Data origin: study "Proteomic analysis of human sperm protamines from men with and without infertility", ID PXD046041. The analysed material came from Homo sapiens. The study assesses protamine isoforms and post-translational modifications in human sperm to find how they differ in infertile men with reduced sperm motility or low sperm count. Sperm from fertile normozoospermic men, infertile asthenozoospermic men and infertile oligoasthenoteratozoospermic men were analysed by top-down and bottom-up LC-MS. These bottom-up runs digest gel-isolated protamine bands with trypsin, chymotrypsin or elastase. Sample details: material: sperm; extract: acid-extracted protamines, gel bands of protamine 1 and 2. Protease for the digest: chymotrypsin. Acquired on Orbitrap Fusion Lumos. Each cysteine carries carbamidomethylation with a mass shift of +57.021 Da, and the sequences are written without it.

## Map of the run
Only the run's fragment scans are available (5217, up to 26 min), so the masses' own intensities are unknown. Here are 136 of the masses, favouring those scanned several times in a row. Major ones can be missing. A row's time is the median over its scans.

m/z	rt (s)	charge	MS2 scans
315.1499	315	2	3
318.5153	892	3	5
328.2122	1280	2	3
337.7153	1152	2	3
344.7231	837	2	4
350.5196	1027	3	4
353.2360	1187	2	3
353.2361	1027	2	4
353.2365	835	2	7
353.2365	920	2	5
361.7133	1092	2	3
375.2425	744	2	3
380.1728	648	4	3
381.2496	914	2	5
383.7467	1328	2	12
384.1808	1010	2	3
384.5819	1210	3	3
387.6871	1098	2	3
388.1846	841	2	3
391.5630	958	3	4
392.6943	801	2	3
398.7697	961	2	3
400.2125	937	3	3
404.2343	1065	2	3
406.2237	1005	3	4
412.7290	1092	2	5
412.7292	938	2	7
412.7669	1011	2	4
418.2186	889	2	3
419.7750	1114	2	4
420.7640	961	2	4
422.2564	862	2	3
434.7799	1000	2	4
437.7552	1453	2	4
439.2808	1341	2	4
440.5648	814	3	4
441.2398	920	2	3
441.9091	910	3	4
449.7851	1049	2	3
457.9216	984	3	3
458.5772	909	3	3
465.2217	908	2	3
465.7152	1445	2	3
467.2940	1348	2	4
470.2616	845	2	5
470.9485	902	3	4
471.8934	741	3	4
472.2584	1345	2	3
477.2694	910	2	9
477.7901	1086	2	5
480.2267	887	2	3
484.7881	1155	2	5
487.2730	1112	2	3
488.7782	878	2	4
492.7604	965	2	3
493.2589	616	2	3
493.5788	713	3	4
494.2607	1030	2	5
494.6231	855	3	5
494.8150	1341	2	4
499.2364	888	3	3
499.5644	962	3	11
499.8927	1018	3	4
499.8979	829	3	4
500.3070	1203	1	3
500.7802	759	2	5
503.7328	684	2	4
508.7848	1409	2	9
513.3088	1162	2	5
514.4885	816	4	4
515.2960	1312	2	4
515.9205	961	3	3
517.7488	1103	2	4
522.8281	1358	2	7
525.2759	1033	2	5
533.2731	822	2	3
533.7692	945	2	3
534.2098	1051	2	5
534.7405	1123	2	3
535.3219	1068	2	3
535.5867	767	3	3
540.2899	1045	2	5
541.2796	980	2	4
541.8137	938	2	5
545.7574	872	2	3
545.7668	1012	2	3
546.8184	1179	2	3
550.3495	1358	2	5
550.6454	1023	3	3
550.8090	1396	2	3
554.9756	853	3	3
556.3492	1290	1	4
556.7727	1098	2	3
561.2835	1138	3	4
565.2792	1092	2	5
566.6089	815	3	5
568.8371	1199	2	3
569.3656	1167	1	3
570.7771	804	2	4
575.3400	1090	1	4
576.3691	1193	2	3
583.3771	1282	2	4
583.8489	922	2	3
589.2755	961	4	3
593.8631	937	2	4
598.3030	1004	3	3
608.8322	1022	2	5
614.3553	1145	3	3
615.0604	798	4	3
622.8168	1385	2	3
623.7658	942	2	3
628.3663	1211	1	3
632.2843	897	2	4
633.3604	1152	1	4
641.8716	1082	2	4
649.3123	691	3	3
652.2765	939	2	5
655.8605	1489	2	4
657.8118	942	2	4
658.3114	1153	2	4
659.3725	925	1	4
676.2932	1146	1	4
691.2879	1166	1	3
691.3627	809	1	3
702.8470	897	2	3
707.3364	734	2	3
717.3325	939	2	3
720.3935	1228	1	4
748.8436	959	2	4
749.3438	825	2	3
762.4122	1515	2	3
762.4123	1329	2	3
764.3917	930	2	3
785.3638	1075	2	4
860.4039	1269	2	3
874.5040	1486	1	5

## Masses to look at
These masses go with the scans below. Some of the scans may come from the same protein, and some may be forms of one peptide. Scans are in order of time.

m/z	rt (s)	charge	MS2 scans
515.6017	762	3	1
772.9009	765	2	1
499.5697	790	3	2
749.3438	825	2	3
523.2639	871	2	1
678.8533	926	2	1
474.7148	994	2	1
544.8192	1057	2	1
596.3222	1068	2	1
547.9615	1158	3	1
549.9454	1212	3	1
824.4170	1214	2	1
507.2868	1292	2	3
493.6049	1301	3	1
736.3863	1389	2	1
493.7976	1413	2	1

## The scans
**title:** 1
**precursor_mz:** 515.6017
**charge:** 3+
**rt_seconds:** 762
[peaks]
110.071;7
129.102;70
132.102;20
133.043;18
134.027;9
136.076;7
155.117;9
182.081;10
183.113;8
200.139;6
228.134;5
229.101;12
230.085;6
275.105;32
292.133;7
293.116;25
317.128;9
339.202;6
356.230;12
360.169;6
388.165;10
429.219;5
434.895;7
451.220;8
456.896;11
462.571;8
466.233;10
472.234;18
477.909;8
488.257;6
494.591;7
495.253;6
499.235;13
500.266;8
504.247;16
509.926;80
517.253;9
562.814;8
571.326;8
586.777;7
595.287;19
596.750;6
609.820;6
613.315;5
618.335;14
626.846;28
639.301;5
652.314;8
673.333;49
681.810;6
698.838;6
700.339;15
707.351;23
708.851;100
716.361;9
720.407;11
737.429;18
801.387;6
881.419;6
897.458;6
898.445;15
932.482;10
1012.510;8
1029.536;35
Peak identities: y1 = 132.10 | Imm-C(cam) = 133.04 | b2-NH3 = 183.11 | b2 = 200.14 | int AGV = 228.13 | y2 = 292.13 | int GVC = 317.13 | b4-NH3 = 339.20 | b4 = 356.23 | int AGVC = 388.17 | b5-NH3 = 499.24 | parent-NH3³⁺ = 509.93 | b11²⁺ = 562.81 | y10-NH3²⁺ = 586.78 | y10²⁺ = 595.29 | b6 = 613.32 | b12-H2O²⁺ = 618.34 | y12²⁺ = 673.33 | b13-NH3²⁺ = 698.84 | y13-NH3²⁺ = 700.34 | y13²⁺ = 708.85 | y8 = 932.48 | y9-NH3 = 1012.51 | y9 = 1029.54
Hits:
- KAGVCPPKKSAQ(deam)CL - secure, 98%

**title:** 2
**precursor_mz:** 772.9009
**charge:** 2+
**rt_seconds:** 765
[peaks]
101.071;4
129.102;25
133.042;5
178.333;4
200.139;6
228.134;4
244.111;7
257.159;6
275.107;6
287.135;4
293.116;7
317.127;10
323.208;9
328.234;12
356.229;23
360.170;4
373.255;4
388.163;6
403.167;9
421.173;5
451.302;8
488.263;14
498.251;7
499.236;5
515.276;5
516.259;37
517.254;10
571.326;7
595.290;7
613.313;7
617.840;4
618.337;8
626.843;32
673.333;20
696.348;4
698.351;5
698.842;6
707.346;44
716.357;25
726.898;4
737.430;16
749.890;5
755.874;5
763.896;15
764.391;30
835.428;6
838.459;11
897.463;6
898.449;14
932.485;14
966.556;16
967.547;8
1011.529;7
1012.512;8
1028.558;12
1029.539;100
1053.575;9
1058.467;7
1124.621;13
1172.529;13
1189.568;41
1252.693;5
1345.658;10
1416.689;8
The same neutral mass and time as scan 1, whose b2, b4, b6, y8, y9, y10²⁺ and y12²⁺ are here too. So it is probably the same peptide, though this scan can't settle it alone.
Peak identities: no ion series assigned
Hits: unassigned

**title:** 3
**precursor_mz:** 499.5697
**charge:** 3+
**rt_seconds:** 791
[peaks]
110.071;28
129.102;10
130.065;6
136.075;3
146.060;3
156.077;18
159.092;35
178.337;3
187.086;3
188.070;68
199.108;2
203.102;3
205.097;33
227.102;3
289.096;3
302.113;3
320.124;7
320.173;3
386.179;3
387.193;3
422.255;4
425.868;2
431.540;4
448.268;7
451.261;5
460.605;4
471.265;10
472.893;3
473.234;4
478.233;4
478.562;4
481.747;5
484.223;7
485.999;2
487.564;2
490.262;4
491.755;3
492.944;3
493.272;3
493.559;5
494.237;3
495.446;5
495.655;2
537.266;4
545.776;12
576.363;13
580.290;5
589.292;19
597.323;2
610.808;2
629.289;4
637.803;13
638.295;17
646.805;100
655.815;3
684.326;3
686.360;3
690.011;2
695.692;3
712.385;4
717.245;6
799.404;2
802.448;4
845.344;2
Peak identities: Imm-Y = 136.08 | Imm-W = 159.09 | y1-H2O = 187.09 | int PE-CO = 199.11 | y1 = 205.10 | int PE = 227.10 | int CQ = 289.10 | y2-H2O = 302.11 | y2 = 320.12 | b2 = 320.17 | b3 = 448.27 | b7-NH3²⁺ = 473.23 | b7²⁺ = 481.75 | b8-NH3²⁺ = 537.27 | b8²⁺ = 545.78 | b4 = 576.36 | b9-H2O²⁺ = 580.29 | b9²⁺ = 589.29 | b10-H2O²⁺ = 637.80 | b10-NH3²⁺ = 638.30 | b10²⁺ = 646.81 | int PECQSD = 717.25 | b6 = 802.45
Hits:
- RYKKPECQSDW - secure, 99%

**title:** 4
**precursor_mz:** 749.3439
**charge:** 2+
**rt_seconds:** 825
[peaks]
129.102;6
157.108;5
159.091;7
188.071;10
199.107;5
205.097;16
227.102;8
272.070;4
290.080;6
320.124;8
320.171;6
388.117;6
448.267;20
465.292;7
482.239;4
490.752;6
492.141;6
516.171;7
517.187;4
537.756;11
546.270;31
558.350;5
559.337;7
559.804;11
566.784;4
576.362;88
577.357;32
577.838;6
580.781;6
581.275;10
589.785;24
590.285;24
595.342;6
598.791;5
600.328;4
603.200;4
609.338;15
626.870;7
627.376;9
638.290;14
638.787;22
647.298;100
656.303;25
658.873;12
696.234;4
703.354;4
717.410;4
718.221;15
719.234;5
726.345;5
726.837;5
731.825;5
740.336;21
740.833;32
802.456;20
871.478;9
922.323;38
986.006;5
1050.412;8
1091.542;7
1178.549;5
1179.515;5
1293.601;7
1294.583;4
Against scan 3, the neutral mass is about 0.99 Da heavier. The peaks in common include that scan's b2, b3, b4, b6, y1 and y2. Shifted by that mass, divided by the ion's charge: scan 3's b8²⁺ to 546.27, b9²⁺ to 589.79, b10²⁺ to 647.30.
Peak identities: Imm-W = 159.09 | int PE-CO = 199.11 | y1 = 205.10 | int PE = 227.10 | int EC-H2O = 272.07 | int EC = 290.08 | y2 = 320.12 | b2 = 320.17 | b3 = 448.27 | int CQ(deam)SD = 492.14 | b8-NH3²⁺ = 537.76 | b8²⁺ = 546.27 | b4-H2O = 558.35 | b4-NH3 = 559.34 | b4 = 576.36 | b9-H2O²⁺ = 580.78 | b9-NH3²⁺ = 581.28 | b9²⁺ = 589.79 | b9²⁺ M+1 = 590.29 | b10-H2O²⁺ = 638.29 | b10-NH3²⁺ = 638.79 | b10²⁺ = 647.30 | y5 = 696.23 | parent-H2O²⁺ = 740.34 | parent-NH3²⁺ = 740.83 | b6 = 802.46 | y7 = 922.32 | y8 = 1050.41
Hits:
- RYKKPECQ(deam)SDW - secure, 99%

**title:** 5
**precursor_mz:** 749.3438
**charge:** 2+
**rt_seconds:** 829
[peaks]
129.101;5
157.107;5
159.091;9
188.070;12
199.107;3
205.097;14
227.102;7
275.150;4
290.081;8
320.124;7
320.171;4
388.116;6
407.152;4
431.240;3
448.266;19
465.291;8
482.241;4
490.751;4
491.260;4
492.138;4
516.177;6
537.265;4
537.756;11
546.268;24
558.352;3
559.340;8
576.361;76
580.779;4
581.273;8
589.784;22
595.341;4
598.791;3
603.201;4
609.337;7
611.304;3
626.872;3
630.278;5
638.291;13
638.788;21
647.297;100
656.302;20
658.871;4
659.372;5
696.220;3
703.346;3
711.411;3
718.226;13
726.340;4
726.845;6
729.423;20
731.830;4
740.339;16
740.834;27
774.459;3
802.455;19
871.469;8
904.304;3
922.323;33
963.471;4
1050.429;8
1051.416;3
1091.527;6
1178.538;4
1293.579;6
The same precursor as scan 4 and at about the same time. Recurring here: scan 4's b4, b6, b8²⁺, b9²⁺, b10²⁺, y1, y2 and y7.
Peak identities: Imm-W = 159.09 | int PE-CO = 199.11 | y1 = 205.10 | int PE = 227.10 | int EC = 290.08 | y2 = 320.12 | b2 = 320.17 | y3 = 407.15 | b3-NH3 = 431.24 | b3 = 448.27 | int CQ(deam)SD = 492.14 | int PECQ(deam) = 516.18 | b8-H2O²⁺ = 537.27 | b8-NH3²⁺ = 537.76 | b8²⁺ = 546.27 | b4-H2O = 558.35 | b4 = 576.36 | b9-H2O²⁺ = 580.78 | b9-NH3²⁺ = 581.27 | b9²⁺ = 589.78 | b10-H2O²⁺ = 638.29 | b10-NH3²⁺ = 638.79 | b10²⁺ = 647.30 | parent-H2O²⁺ = 740.34 | parent-NH3²⁺ = 740.83 | a6 = 774.46 | b6 = 802.46 | y7-H2O = 904.30 | y7 = 922.32 | b8 = 1091.53 | b10 = 1293.58
Hits:
- RYKKPECQ(deam)SDW - probable, 95%

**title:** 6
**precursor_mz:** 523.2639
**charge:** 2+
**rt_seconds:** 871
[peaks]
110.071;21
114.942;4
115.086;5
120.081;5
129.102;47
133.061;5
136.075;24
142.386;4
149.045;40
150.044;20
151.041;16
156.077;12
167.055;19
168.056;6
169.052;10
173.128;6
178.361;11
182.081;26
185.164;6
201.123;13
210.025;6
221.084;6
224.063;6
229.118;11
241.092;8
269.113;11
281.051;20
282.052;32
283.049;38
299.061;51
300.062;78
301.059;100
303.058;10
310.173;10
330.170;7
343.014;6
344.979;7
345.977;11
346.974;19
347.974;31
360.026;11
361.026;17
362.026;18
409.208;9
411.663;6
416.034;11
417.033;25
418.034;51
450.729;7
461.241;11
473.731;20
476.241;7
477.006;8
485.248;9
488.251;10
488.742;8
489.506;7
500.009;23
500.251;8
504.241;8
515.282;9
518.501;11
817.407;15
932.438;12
Peak identities: Imm-Y = 136.08 | y1 = 182.08 | a2 = 201.12 | b2 = 229.12 | y2 = 310.17 | b3 = 330.17 | y6²⁺ = 409.21 | y6 = 817.41 | y7 = 932.44
Hits:
- LDTDYKKY - uncertain, 55%

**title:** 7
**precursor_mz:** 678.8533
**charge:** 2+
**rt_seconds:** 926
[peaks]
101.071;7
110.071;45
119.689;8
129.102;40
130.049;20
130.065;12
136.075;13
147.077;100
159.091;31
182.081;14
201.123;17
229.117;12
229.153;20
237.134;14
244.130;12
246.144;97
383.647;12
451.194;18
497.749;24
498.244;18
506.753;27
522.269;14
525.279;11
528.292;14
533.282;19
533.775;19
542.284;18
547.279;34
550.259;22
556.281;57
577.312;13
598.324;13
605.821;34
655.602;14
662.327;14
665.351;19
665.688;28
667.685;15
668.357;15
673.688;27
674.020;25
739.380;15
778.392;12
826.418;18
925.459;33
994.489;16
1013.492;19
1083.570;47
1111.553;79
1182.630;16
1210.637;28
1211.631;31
Peak identities: Imm-Q = 101.07 | y1-NH3 = 130.05 | y1 = 147.08 | Imm-W = 159.09 | y2-NH3 = 229.12 | y2 = 246.14 | b8-H2O²⁺ = 497.75 | b8-NH3²⁺ = 498.24 | b8²⁺ = 506.75 | b4 = 528.29 | b9-H2O²⁺ = 547.28 | b9²⁺ = 556.28 | b10²⁺ = 605.82 | b6 = 739.38 | b7 = 925.46 | b8-H2O = 994.49 | a9 = 1083.57 | b9 = 1111.55 | a10 = 1182.63 | b10 = 1210.64 | b10 M+1 = 1211.63
Hits:
- KRENPNWSVVQ - secure, 99%

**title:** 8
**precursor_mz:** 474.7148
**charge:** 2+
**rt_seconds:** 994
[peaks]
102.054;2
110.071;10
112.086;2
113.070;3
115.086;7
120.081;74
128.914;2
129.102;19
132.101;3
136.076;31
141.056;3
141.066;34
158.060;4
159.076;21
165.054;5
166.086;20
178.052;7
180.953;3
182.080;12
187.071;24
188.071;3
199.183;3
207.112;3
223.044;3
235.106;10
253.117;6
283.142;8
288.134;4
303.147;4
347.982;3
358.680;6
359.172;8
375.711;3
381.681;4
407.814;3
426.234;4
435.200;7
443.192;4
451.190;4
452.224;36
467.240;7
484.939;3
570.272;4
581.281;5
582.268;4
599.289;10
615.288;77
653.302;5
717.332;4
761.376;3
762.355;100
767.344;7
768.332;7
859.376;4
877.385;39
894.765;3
Peak identities: Imm-R-NH3 = 112.09 | Imm-F = 120.08 | Imm-Y = 136.08 | a2 = 159.08 | y1 = 182.08 | b2 = 187.07 | y5²⁺ = 381.68 | y3-NH3 = 435.20 | y3 = 452.22 | int FYR = 467.24 | int FYRN = 581.28 | int DFYR = 582.27 | y4 = 615.29 | b5 = 653.30 | y5 = 762.36 | b6 = 767.34 | y6-H2O = 859.38 | y6 = 877.39
Hits:
- ADFYRNY - secure, 98%

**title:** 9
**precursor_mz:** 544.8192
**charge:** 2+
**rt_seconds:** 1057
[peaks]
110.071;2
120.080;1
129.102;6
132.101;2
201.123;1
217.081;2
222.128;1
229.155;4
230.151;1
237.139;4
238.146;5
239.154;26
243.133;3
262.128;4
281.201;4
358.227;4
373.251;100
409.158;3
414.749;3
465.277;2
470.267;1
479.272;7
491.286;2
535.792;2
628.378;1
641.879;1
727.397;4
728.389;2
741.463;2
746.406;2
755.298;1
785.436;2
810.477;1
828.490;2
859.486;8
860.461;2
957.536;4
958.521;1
Peak identities: y1 = 132.10 | b2 = 230.15 | y2-H2O = 243.13 | b7²⁺ = 414.75 | b8-H2O²⁺ = 470.27 | b8²⁺ = 479.27 | b5 = 628.38 | y6-H2O = 728.39 | b6 = 741.46 | y6 = 746.41 | b7-H2O = 810.48 | b7 = 828.49 | y7 = 859.49 | b8 = 957.54
Hits:
- TKLRELSEL - secure, 99%

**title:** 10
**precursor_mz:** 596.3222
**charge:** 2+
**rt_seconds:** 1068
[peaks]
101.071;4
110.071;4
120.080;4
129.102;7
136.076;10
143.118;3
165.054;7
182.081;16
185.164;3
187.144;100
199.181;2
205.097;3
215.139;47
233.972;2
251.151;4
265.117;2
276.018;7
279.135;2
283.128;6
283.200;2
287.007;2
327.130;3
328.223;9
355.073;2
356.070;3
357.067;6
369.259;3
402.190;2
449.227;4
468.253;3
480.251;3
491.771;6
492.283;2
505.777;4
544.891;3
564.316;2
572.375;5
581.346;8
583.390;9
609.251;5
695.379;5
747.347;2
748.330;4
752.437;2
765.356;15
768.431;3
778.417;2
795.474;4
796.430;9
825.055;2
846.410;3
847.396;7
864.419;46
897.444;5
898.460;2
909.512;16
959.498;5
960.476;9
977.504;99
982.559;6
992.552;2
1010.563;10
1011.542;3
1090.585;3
Peak identities: Imm-Y = 136.08 | y1 = 182.08 | a2 = 187.14 | b2 = 215.14 | y2-H2O = 265.12 | y2 = 283.13 | int PDN = 327.13 | b3 = 328.22 | int IVR = 369.26 | int VRPD = 468.25 | y8-H2O²⁺ = 480.25 | b5 = 583.39 | y5 = 609.25 | y6-H2O = 747.35 | y6-NH3 = 748.33 | y6 = 765.36 | b7 = 795.47 | y7-H2O = 846.41 | y7-NH3 = 847.40 | y7 = 864.42 | b8 = 909.51 | y8-H2O = 959.50 | y8-NH3 = 960.48 | y8 = 977.50 | b9-H2O = 992.55 | b9 = 1010.56 | y9 = 1090.59
Hits:
- TLIVRPDNTY - secure, 99%

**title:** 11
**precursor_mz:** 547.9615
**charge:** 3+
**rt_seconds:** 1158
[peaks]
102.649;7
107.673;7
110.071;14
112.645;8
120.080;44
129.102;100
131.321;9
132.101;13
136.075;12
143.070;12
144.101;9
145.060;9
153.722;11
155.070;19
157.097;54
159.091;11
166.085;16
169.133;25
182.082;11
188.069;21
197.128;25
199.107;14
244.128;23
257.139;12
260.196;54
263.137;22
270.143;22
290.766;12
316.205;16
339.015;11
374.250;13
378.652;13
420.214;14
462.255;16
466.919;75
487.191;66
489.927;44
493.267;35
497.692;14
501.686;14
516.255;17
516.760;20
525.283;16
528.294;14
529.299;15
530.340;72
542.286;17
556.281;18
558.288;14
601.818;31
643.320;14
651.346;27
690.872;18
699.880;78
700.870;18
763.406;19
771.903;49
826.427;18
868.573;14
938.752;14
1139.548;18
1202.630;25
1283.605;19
Peak identities: a2 = 129.10 | y1 = 132.10 | b2 = 157.10 | b3 = 244.13 | y2 = 260.20 | y12³⁺ = 466.92 | y9-H2O²⁺ = 528.29 | parent-NH3³⁺ = 542.29 | y10²⁺ = 601.82 | y11²⁺ = 651.35 | y12-H2O²⁺ = 690.87 | y12²⁺ = 699.88 | y14²⁺ = 771.90 | y10 = 1202.63 | b12 = 1283.61
Hits:
- VGSPVEDNEKDLVKL - secure, 99%

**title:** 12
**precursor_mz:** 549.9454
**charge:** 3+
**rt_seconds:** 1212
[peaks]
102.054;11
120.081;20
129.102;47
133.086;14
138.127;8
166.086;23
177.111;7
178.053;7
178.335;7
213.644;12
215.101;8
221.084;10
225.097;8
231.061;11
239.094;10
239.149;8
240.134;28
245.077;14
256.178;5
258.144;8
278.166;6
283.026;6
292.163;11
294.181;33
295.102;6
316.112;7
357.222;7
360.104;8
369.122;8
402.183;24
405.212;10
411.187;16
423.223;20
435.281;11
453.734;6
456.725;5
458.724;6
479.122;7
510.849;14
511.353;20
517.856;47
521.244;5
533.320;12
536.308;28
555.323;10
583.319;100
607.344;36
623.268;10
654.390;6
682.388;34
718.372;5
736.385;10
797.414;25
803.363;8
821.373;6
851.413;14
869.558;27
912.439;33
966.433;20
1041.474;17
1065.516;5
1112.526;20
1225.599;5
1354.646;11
Peak identities: Imm-E = 102.05 | b2-NH3²⁺ = 120.08 | y1 = 166.09 | int VD = 215.10 | int DD = 231.06 | b2-NH3 = 239.15 | int EK-H2O = 240.13 | int DE = 245.08 | b2 = 256.18 | int EK = 258.14 | b5²⁺ = 292.16 | y2 = 294.18 | int DEA = 316.11 | b3 = 357.22 | int DDE = 360.10 | y3-H2O = 405.21 | y3 = 423.22 | b8²⁺ = 456.73 | b9²⁺ = 521.24 | y4 = 536.31 | a5 = 555.32 | b5 = 583.32 | y5 = 607.34 | a6 = 654.39 | b6 = 682.39 | y6-H2O = 718.37 | y6 = 736.39 | b7 = 797.41 | y7 = 851.41 | b8 = 912.44 | y8 = 966.43 | b9 = 1041.47 | y9 = 1065.52 | b10 = 1112.53 | b11 = 1225.60 | b12 = 1354.65
Hits:
- VRTPEVDDEALEKF - secure, 99%

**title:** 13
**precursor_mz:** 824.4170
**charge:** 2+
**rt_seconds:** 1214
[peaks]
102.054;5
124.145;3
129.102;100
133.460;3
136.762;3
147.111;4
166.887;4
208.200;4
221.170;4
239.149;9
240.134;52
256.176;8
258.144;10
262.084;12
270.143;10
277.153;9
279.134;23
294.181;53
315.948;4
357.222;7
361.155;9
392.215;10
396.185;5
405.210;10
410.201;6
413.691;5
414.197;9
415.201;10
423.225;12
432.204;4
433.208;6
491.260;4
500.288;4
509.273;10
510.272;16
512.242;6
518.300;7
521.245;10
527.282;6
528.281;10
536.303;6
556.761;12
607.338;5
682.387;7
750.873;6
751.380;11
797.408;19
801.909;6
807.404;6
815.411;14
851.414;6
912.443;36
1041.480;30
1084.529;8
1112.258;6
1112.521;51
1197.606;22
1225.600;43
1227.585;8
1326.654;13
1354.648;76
Same neutral mass as scan 12, at another charge and at about the same time. The peaks in common include that scan's b10, b11, b12, y2, y3, y4, y5 and y7.
Peak identities: Imm-E = 102.05 | b2-NH3 = 239.15 | int EK-H2O = 240.13 | b2 = 256.18 | int EK = 258.14 | y2-NH3 = 277.15 | y2 = 294.18 | b3 = 357.22 | y3-H2O = 405.21 | y3 = 423.23 | b9-H2O²⁺ = 512.24 | y4-H2O = 518.30 | b9²⁺ = 521.25 | y4 = 536.30 | b10²⁺ = 556.76 | y5 = 607.34 | b6 = 682.39 | b7 = 797.41 | parent-H2O²⁺ = 815.41 | y7 = 851.41 | b8 = 912.44 | b9 = 1041.48 | a10 = 1084.53 | b10 = 1112.52 | a11 = 1197.61 | b11 = 1225.60 | a12 = 1326.65 | b12 = 1354.65
Hits:
- VRTPEVDDEALEKF - secure, 99%

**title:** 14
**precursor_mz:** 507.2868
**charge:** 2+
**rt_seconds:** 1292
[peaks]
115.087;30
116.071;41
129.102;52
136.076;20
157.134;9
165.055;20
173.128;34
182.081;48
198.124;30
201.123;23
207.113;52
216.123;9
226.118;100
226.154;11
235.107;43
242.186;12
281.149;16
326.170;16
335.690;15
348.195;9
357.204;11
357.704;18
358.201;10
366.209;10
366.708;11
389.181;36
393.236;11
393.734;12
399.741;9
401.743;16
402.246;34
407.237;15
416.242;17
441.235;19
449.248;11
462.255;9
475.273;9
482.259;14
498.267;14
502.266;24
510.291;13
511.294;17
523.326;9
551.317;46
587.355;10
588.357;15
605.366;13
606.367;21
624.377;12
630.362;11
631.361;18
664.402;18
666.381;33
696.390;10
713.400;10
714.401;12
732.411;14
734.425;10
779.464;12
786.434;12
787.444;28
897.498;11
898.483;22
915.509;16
Peak identities: y1 = 116.07 | a2 = 207.11 | b2 = 235.11 | y3-H2O = 326.17 | b3 = 348.20 | y4 = 441.24 | y5-H2O = 551.32 | y6 = 666.38 | y7 = 779.46
Hits:
- SFLPKPDLP - probable, 95%

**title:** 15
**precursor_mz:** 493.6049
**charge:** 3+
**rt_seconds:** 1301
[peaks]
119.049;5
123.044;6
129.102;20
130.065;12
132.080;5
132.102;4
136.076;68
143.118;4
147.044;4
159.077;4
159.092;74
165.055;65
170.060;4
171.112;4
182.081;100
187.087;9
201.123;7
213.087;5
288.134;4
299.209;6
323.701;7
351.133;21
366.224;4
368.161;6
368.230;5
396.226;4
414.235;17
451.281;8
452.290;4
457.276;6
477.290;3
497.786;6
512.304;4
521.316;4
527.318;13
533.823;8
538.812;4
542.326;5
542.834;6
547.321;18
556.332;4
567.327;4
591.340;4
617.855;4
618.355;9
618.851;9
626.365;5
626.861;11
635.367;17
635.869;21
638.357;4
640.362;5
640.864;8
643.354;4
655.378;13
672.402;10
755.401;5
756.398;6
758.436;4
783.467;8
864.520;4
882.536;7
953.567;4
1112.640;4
Peak identities: Imm-Y = 136.08 | int GL-CO = 143.12 | int GT = 159.08 | Imm-W = 159.09 | int GL = 171.11 | y1 = 182.08 | int TW = 288.13 | b3 = 299.21 | y2 = 368.16 | b4-H2O = 396.23 | b4 = 414.24 | b9²⁺ = 477.29 | b5 = 527.32 | b11-H2O²⁺ = 547.32 | b11²⁺ = 556.33 | b6-NH3 = 638.36 | b12-H2O²⁺ = 640.36 | b12-NH3²⁺ = 640.86 | b6 = 655.38 | b7 = 783.47 | b8-H2O = 864.52 | b8 = 882.54 | b9 = 953.57
Hits:
- KGLDIQKVAGTWY - secure, 99%

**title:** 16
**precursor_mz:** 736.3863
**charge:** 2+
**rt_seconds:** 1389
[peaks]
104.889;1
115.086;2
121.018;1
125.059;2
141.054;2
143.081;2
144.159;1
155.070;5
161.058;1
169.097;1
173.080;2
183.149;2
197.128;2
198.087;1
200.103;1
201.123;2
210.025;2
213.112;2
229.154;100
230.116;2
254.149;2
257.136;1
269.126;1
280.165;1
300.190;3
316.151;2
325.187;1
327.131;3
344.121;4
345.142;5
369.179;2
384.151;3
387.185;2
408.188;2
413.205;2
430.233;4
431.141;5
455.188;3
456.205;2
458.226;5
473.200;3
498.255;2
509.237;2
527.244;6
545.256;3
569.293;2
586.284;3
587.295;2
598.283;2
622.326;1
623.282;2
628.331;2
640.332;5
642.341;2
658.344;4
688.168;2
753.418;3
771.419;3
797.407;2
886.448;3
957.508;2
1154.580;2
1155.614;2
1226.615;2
Peak identities: a2 = 115.09 | b2 = 143.08 | int AP = 169.10 | int AQ = 200.10 | int IS = 201.12 | y2 = 229.15 | b3 = 230.12 | y3 = 300.19 | int SDI = 316.15 | b4-H2O = 327.13 | b4 = 345.14 | int ASDI = 387.19 | a5 = 430.23 | b5 = 458.23 | y5-NH3 = 498.26 | b6-H2O = 527.24 | b6 = 545.26 | y6-NH3 = 569.29 | b7-H2O = 640.33 | b7 = 658.34 | b8-H2O = 753.42 | b8 = 771.42 | y8-NH3 = 797.41 | b9 = 886.45 | b10 = 957.51 | b12-H2O = 1154.58
Hits:
- AASDISLLDAQSAPL - secure, 99%

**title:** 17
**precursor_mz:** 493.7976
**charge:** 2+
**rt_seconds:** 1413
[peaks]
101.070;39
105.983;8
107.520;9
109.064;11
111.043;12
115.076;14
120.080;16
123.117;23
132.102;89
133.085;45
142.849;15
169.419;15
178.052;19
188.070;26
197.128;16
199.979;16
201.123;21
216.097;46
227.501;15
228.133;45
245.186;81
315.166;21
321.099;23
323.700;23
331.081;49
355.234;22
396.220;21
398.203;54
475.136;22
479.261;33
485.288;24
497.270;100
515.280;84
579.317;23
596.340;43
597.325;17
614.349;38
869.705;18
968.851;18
Peak identities: Imm-Q = 101.07 | y1 = 132.10 | int VT = 201.12 | b2 = 216.10 | int VQ = 228.13 | y2 = 245.19 | b3 = 315.17 | y3-H2O = 355.23 | b4-H2O = 398.20 | parent-NH3²⁺ = 485.29 | b5-H2O = 497.27 | b5 = 515.28 | b6-H2O = 596.34 | b6-NH3 = 597.33 | b6 = 614.35
Hits:
- TNVTVVQLL - secure, 99%

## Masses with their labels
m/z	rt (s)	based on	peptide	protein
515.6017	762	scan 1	KAGVCPPKKSAQ(deam)CL	SLPI
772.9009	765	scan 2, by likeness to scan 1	KAGVCPPKKSAQ(deam)CL	SLPI
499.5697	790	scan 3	RYKKPECQSDW	SLPI
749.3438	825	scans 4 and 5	RYKKPECQ(deam)SDW	SLPI
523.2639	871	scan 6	LDTDYKKY (uncertain)	LGB of Bos taurus, a contaminant, if the peptide is right
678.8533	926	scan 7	KRENPNWSVVQ	HMGB4
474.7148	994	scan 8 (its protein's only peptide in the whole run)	ADFYRNY	COX6C (rests on one peptide)
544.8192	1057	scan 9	TKLRELSEL	ACP3
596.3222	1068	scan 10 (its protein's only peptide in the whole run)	TLIVRPDNTY	CALR (rests on one peptide)
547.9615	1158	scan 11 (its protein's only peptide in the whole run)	VGSPVEDNEKDLVKL	PSMD4 (rests on one peptide)
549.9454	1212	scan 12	VRTPEVDDEALEKF	LGB of Bos taurus, a contaminant
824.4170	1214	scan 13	VRTPEVDDEALEKF	LGB of Bos taurus, a contaminant
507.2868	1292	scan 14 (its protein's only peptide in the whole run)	SFLPKPDLP	DEFB132 (rests on one peptide)
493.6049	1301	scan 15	KGLDIQKVAGTWY	LGB of Bos taurus, a contaminant
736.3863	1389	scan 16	AASDISLLDAQSAPL	LGB of Bos taurus, a contaminant
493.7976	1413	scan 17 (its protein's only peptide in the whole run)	TNVTVVQLL	GAPDHS (rests on one peptide)

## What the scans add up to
- Scans 1, 3, 4 and 5: 2 peptides of Antileukoproteinase (SLPI, P03973). These scans cover residues 31-55 of its 132 residues.
- Scans 12, 13, 15 and 16: 3 peptides of Beta-lactoglobulin (LGB, P02754, Bos taurus), a common contaminant. These scans cover residues 24-36, 41-55 and 139-152 of its 178 residues. Scan 6 may belong here too.